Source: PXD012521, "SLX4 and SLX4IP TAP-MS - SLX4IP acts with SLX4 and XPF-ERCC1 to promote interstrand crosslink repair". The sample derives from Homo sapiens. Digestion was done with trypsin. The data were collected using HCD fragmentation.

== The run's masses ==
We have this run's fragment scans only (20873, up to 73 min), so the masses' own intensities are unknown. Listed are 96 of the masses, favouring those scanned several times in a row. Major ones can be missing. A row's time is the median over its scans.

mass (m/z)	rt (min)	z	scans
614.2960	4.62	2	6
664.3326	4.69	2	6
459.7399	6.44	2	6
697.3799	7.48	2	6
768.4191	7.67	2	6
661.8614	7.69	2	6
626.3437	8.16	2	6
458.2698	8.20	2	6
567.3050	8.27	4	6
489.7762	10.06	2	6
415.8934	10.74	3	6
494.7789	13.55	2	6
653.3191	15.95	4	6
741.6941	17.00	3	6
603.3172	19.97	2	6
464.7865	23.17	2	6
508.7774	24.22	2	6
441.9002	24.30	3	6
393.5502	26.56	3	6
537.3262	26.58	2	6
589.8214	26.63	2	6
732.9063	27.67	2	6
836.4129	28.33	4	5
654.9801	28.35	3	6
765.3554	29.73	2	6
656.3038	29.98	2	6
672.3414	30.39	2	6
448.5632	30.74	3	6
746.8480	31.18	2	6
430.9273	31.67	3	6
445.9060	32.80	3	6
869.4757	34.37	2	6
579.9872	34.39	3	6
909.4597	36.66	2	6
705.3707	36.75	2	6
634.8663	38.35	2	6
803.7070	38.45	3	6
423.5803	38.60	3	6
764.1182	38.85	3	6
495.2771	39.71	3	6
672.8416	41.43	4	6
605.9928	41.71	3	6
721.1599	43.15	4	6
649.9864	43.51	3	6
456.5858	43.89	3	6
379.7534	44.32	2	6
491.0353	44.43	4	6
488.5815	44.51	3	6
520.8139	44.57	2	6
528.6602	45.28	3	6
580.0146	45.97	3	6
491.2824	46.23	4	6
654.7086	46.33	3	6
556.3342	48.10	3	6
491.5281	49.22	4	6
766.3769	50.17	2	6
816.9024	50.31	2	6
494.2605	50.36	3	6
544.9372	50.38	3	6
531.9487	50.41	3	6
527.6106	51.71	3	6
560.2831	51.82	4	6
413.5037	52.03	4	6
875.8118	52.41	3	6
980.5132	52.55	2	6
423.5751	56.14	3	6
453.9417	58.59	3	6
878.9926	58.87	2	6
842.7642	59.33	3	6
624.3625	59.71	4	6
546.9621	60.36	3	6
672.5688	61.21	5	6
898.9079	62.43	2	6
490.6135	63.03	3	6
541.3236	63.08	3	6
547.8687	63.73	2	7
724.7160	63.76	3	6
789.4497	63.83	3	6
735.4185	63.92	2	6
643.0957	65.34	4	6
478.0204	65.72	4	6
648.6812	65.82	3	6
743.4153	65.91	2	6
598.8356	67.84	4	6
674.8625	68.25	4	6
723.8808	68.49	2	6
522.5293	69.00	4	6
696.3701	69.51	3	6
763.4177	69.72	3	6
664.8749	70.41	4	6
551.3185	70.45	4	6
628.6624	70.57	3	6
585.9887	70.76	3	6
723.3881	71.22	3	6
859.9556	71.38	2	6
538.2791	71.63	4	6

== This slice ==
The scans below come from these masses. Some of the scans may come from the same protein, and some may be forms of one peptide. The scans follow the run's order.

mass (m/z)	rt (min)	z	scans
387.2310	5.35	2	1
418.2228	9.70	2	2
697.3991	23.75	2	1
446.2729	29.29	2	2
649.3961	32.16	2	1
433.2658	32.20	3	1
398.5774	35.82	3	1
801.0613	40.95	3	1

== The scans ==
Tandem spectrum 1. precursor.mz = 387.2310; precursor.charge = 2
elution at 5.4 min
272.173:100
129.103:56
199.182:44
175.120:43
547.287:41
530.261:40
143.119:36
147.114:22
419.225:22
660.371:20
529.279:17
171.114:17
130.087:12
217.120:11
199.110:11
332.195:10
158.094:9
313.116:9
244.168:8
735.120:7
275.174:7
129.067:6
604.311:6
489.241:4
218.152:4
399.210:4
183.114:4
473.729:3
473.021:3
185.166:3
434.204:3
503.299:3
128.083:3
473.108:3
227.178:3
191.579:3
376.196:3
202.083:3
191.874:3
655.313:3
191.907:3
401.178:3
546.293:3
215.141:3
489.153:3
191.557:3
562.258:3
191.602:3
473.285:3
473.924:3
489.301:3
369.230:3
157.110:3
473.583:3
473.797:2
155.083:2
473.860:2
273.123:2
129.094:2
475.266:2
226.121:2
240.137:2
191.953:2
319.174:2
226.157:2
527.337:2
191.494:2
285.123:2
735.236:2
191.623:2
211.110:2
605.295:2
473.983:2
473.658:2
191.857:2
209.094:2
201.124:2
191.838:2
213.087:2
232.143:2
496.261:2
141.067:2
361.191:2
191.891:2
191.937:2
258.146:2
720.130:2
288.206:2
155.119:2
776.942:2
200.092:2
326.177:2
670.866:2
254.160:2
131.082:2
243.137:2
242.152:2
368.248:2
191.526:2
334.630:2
Fragment ions: y1 +K at 147.114, y2 +A at 218.152, y3 +G at 275.174, y4 +G at 332.195, y5 +S at 419.225, y6 +Q at 547.287, y7 +L at 660.371, b2 +LL at 227.178, y1-18 at 129.103, y1-17 at 130.087, y2-17 at 201.124, y3-17 at 258.146, y6-18 at 529.279, y6-17 at 530.261, a2 at 199.182, int(SGG) at 202.083, int(QSG) at 273.123
Peptide: LLQSGGAK (99%)
From: DNA topoisomerase 2-binding protein 1 (TOPBP1, Q92547)

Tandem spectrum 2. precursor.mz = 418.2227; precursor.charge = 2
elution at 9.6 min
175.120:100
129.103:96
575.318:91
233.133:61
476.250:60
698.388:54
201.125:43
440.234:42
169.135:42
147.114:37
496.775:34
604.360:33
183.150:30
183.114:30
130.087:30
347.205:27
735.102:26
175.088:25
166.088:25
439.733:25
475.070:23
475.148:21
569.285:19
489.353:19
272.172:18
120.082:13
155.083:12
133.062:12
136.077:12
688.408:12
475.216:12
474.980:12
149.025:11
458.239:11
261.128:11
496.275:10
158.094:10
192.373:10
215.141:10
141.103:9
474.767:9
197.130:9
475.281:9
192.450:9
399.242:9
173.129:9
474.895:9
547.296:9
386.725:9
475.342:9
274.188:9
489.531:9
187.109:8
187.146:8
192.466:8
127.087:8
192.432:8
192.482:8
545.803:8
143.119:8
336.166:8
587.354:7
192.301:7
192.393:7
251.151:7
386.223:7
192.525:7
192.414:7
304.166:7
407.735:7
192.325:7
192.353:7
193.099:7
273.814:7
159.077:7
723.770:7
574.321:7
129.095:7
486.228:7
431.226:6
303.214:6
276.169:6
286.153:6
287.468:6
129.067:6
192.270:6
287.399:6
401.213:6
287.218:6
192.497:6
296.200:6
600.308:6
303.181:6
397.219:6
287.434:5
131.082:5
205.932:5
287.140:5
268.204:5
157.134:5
Fragment ions: y1 +R at 175.120, y2 +T at 276.169, y3 +A at 347.205, y4 +E at 476.250, y5 +V at 575.318, y6 +L at 688.408, b2 +M(ox)L at 261.128, y1-17 at 158.094, y4-18 at 458.239, b2-64 at 197.130, b3-64 at 296.200, a2 at 233.133, prec-64(2+) at 386.223
Peptide: M(ox)LVEATR (99%)
From: Telomeric repeat-binding factor 2-interacting protein 1 (TERF2IP, Q9NYB0)

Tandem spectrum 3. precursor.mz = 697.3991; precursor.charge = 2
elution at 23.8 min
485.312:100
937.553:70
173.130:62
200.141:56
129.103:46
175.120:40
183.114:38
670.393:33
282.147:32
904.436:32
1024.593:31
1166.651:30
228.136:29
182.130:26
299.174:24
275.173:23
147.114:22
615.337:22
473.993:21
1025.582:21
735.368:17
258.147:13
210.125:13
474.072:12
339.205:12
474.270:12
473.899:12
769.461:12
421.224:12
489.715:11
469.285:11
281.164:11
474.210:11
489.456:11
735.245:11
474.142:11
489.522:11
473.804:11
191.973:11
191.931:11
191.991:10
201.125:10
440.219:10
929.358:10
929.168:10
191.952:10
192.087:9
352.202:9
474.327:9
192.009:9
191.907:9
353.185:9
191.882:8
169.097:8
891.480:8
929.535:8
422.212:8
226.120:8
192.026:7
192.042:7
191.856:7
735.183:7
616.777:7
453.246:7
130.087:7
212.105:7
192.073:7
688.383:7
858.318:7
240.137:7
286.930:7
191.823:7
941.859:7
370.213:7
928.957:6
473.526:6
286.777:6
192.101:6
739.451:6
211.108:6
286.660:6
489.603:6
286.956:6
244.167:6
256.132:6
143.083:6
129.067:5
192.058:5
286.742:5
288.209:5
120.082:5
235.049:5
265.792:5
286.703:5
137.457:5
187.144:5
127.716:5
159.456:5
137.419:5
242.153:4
Fragment ions: y1 +K at 147.114, y2 +Q at 275.173, y4 +PL at 485.312, y6 +GQ at 670.393, y7 +V at 769.461, y9 +PA at 937.553, y9(2+) at 469.285, y10 +S at 1024.593, y12 +AA at 1166.651, b2 +QV at 228.136, b3 +A at 299.174, b4 +A at 370.213, y1-18 at 129.103, y1-17 at 130.087, y2-17 at 258.147, b2-18 at 210.125, b2-17 at 211.108, b3-18 at 281.164, b3-17 at 282.147, b4-18 at 352.202, b4-17 at 353.185, b5-17 at 440.219, b10-18 at 891.480, a2 at 200.141, int(AA) at 143.083, int(PA) at 169.097, int(QP) at 226.120, int(LQ) at 242.153, int(ASP) at 256.132, int(QPL) at 339.205, int(PAVGQ) at 453.246
Peptide: QVAASPAVGQPLQK (99%)
From: DNA topoisomerase 2-binding protein 1 (TOPBP1, Q92547)

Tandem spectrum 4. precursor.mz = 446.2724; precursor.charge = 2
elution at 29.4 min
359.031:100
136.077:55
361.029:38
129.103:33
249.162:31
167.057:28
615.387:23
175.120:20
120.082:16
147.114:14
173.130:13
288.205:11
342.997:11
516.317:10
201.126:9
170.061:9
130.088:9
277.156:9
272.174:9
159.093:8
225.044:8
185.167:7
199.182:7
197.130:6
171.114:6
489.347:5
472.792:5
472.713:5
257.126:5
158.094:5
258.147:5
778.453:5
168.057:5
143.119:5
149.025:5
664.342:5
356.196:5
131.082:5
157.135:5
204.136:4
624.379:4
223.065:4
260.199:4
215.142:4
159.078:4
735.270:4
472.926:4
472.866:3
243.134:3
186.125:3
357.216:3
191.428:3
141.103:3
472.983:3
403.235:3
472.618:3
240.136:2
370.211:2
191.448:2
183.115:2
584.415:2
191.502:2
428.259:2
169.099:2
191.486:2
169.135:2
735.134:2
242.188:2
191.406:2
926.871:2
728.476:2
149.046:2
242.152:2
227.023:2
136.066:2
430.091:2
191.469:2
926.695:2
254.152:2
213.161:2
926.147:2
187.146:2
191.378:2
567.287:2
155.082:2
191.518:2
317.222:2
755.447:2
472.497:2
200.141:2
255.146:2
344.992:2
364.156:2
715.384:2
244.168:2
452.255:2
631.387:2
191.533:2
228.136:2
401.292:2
Fragment ions: y1 +K at 147.114, y2 +L at 260.199, y5 +AAN at 516.317, y6 +V at 615.387, y7 +L at 728.476, b2 +YL at 277.156, y1-18 at 129.103, y1-17 at 130.088, y2-18 at 242.188, y3-17 at 357.216, a2 at 249.162, int(VAA) at 242.152, int(AAN) at 257.126, int(VAAN) at 356.196, int(AANL) at 370.211, imm(Y) at 136.077
Peptide: YLVAANLK (98%)
From: DNA topoisomerase 2-binding protein 1 (TOPBP1, Q92547)

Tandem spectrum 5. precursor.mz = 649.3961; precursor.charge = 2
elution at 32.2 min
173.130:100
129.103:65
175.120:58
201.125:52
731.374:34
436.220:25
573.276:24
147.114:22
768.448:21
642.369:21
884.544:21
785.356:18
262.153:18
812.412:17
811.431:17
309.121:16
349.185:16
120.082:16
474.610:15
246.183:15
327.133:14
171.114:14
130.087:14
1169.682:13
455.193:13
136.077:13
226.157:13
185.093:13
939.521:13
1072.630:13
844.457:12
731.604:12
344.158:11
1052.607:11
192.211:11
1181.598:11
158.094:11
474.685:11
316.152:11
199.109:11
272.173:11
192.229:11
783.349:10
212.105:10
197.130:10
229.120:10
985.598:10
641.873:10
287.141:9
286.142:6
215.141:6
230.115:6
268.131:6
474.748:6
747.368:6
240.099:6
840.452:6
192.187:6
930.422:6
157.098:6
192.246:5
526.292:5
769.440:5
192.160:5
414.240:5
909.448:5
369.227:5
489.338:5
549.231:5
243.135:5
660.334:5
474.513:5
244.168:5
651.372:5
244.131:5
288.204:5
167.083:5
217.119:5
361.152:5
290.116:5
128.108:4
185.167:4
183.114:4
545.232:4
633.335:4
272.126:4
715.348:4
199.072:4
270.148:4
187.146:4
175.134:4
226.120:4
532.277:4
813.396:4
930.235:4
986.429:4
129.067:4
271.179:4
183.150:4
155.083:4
Fragment ions: y1 +K at 147.114, y2 +V at 246.183, y8 at 884.544, y9 +T at 985.598, y10 +S at 1072.630, y11 +P at 1169.682, b2 +KP at 226.157, b4 +ST at 414.240, b8 at 840.452, b9 +V at 939.521, b10 +I at 1052.607, y1-18 at 129.103, y1-17 at 130.087
Peptide: KPSTPLSEVIVK (90%)
From: DNA topoisomerase 2-binding protein 1 (TOPBP1, Q92547)

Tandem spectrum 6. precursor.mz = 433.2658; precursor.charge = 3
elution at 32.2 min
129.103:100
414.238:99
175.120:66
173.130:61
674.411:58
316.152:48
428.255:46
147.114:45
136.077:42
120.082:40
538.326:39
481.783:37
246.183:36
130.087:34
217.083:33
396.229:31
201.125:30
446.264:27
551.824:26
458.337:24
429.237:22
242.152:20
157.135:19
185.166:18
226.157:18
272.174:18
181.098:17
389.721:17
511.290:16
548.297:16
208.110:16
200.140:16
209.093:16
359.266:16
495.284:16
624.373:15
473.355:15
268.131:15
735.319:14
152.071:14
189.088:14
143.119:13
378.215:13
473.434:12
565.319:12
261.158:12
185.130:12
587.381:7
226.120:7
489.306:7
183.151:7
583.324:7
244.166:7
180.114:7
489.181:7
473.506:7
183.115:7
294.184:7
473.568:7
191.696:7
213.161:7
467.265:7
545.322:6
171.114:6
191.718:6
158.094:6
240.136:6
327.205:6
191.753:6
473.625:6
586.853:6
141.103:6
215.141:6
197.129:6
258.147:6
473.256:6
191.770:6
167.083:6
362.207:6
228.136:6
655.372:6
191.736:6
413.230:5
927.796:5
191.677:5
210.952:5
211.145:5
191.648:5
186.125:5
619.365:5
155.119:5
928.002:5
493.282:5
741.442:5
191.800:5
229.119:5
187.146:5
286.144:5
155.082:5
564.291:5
The same neutral mass as scan 5, in a different charge state and at about the same time. The peaks in common include that scan's b2, b4, y1 and y2.
Fragment ions: y1 +K at 147.114, y2 +V at 246.183, y3 +I at 359.266, y4 +V at 458.337, y5 +E at 587.381, y6 +S at 674.411, b2 +KP at 226.157, b4 +ST at 414.238, b5 +P at 511.290, b6 +L at 624.373, y1-18 at 129.103, y1-17 at 130.087, b4-18 at 396.229, b5-18 at 493.282, int(PST-18) at 268.131, int(PST) at 286.144, int(SEV) at 316.152, int(LSEV) at 429.237
Peptide: KPSTPLSEVIVK (99%)
From: DNA topoisomerase 2-binding protein 1 (TOPBP1, Q92547)

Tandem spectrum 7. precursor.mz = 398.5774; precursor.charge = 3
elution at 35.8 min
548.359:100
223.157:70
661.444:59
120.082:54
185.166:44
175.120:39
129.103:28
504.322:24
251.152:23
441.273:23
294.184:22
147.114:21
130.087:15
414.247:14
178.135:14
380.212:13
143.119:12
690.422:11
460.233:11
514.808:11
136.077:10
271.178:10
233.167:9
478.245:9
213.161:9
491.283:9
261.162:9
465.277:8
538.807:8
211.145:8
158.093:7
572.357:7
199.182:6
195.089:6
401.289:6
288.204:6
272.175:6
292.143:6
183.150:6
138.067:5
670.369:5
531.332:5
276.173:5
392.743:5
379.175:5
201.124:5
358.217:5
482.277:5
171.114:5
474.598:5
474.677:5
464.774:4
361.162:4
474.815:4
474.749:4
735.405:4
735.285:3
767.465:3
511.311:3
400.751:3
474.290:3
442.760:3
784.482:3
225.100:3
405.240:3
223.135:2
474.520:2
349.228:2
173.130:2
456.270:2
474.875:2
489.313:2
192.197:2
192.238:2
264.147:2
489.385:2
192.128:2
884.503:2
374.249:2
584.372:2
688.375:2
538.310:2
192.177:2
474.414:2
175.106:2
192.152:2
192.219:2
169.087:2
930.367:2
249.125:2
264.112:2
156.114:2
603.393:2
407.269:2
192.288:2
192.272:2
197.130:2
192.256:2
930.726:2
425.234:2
Fragment ions: y1 +K at 147.114, y2 +F at 294.184, y3 +L at 407.269, y4 +P at 504.322, y5 +V at 603.393, y6 +S at 690.422, y7(2+) +H at 414.247, y8 +G at 884.503, y8(2+) at 442.760, y9(2+) +P at 491.283, b2 +VL at 213.161, y1-18 at 129.103, y1-17 at 130.087, y2-18 at 276.173, y7-18(2+) at 405.240, y9-18(2+) at 482.277, b4-18 at 349.228, a2 at 185.166, int(PGH) at 292.143, int(PLF) at 358.217, int(PGHS) at 379.175, int(PGHSV) at 478.245, imm(F) at 120.082
Peptide: VLPGHSVPLFK (99%)
From: DNA topoisomerase 2-binding protein 1 (TOPBP1, Q92547)

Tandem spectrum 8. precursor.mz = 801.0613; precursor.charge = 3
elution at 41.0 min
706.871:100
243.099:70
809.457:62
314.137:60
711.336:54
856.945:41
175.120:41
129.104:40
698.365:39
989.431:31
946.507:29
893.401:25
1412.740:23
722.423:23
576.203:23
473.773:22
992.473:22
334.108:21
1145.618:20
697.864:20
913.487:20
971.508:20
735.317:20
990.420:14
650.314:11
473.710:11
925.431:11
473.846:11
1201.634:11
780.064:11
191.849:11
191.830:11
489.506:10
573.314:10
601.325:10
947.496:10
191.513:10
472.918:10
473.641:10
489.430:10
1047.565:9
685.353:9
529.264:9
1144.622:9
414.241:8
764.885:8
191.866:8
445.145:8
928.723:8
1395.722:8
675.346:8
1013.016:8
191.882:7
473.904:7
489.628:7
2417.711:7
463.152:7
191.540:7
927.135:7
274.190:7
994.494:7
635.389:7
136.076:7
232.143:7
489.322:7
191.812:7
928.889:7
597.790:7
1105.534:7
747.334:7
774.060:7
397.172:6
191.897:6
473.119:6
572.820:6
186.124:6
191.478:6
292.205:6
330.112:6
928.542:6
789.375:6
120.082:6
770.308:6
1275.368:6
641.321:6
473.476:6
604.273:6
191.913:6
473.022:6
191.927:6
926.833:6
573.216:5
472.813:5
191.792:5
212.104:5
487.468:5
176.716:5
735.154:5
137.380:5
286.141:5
Fragment ions: y1 +R at 175.120, y2 +V at 274.190, y5 +TLF at 635.389, y6 +S at 722.423, y7 +S at 809.457, y8 +H at 946.507, y9 +T at 1047.565, y10 +P at 1144.622, y10(2+) at 572.820, y11 +G at 1201.634, y11(2+) at 601.325, y13 +PN at 1412.740, y13(2+) at 706.871, y16(2+) +GKD at 856.945, y17(2+) +L at 913.487, b2 +(ac)-AE at 243.099, b3 +A at 314.137, b5 +M(ox)D at 576.203, b9 at 989.431, y13-17 at 1395.722, y13-18(2+) at 697.864, y13-17(2+) at 698.365, b4-64 at 397.172, b9-64 at 925.431, a3 at 286.141, int(GK) at 186.124, int(PN) at 212.104, int(AM(ox)D) at 334.108, int(DLGK) at 414.241, int(EAM(ox)D) at 463.152, imm(F) at 120.082
Peptide: (ac)-AEAM(ox)DLGKDPNGPTHSSTLFVR (99%)
From: Telomeric repeat-binding factor 2-interacting protein 1 (TERF2IP, Q9NYB0)

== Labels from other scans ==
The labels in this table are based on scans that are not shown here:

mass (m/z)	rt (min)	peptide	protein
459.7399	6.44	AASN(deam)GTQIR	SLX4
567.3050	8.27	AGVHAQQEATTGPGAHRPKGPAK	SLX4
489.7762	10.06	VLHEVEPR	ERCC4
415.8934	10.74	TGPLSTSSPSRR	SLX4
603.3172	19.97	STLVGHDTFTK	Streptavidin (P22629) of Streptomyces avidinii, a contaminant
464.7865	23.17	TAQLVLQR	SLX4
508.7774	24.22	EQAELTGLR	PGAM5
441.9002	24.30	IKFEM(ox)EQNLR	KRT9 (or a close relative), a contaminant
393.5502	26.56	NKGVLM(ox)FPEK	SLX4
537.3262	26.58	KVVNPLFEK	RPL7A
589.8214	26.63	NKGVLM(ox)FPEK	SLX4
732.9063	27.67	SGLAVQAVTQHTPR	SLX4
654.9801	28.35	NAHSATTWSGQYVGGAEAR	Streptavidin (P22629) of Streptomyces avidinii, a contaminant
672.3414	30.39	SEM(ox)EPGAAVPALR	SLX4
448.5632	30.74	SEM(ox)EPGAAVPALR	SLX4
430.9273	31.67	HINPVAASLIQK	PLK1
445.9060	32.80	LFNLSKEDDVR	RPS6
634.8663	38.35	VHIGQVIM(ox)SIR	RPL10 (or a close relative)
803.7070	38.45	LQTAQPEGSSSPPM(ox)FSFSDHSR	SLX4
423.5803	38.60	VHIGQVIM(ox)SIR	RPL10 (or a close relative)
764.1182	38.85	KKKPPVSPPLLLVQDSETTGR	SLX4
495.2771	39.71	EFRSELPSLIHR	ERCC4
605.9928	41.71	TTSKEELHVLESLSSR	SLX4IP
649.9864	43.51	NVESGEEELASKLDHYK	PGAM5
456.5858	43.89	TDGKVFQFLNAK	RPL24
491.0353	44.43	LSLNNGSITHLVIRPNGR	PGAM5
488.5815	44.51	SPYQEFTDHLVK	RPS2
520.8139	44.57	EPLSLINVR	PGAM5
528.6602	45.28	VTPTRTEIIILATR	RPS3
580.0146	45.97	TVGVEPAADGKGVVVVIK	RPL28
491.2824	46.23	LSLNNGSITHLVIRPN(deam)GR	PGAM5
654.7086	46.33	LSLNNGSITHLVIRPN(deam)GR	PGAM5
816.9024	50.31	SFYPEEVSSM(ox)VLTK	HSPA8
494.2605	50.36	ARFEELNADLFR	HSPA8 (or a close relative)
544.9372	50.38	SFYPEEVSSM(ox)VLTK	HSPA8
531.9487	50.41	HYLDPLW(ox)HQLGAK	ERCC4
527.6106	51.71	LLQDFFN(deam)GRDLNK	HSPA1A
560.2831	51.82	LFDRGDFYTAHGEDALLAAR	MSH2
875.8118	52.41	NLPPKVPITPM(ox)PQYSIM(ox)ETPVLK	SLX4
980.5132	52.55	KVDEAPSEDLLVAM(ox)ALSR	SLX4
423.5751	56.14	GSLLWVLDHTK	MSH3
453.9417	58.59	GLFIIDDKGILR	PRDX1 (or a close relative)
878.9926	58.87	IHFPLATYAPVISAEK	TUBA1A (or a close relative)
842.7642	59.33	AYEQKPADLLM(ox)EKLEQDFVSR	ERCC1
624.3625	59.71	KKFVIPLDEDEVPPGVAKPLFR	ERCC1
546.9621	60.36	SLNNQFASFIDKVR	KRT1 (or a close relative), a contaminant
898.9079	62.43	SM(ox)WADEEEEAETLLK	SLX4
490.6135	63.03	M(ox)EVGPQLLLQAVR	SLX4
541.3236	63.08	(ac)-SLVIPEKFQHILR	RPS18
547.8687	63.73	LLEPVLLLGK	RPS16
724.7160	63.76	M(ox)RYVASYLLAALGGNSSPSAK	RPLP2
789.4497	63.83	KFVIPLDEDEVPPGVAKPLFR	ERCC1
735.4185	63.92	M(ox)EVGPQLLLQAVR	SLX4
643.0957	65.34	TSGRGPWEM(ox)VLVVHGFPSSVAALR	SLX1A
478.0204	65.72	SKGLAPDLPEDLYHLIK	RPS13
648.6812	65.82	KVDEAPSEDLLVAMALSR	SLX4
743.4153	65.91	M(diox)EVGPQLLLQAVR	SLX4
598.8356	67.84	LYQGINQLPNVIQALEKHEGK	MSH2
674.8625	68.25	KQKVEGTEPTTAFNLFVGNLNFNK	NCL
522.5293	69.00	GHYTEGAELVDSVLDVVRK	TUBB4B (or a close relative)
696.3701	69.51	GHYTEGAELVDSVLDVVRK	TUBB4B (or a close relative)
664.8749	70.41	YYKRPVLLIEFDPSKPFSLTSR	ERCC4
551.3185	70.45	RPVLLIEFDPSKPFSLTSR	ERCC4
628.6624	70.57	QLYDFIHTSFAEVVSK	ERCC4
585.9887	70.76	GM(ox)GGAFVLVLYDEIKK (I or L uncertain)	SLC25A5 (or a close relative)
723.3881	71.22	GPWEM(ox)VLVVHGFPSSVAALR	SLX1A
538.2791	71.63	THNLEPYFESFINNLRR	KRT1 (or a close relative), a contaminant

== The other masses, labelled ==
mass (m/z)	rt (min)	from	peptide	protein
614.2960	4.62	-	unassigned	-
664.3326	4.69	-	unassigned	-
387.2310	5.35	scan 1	LLQSGGAK	TOPBP1
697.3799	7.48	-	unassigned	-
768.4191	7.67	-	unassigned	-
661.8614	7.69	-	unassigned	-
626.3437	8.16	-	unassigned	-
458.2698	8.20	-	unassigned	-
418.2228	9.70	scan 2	M(ox)LVEATR	TERF2IP
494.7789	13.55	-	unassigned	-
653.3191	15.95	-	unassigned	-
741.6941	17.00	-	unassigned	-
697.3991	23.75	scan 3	QVAASPAVGQPLQK	TOPBP1
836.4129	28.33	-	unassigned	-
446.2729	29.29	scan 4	YLVAANLK	TOPBP1
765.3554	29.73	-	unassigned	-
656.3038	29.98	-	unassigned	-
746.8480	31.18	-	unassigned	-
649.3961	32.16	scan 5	KPSTPLSEVIVK	TOPBP1
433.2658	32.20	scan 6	KPSTPLSEVIVK	TOPBP1
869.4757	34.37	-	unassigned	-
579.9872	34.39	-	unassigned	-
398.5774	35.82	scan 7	VLPGHSVPLFK	TOPBP1
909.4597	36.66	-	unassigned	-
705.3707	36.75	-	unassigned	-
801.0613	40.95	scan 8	(ac)-AEAM(ox)DLGKDPNGPTHSSTLFVR	TERF2IP
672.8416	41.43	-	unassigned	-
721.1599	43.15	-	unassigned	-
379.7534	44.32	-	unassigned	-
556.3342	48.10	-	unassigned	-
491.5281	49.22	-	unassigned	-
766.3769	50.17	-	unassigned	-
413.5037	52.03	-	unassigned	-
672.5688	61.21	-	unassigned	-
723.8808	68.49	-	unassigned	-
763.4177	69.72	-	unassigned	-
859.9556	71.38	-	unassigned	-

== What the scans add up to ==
- Scans 1, 3, 4, 5, 6 and 7: 5 peptides of DNA topoisomerase 2-binding protein 1 (TOPBP1, Q92547). These scans cover residues 156-163, 801-814, 858-869 and 1414-1432 of its 1522 residues.
- Scans 2 and 8: 2 peptides of Telomeric repeat-binding factor 2-interacting protein 1 (TERF2IP, Q9NYB0). These scans cover residues 2-23 and 253-259 of its 399 residues.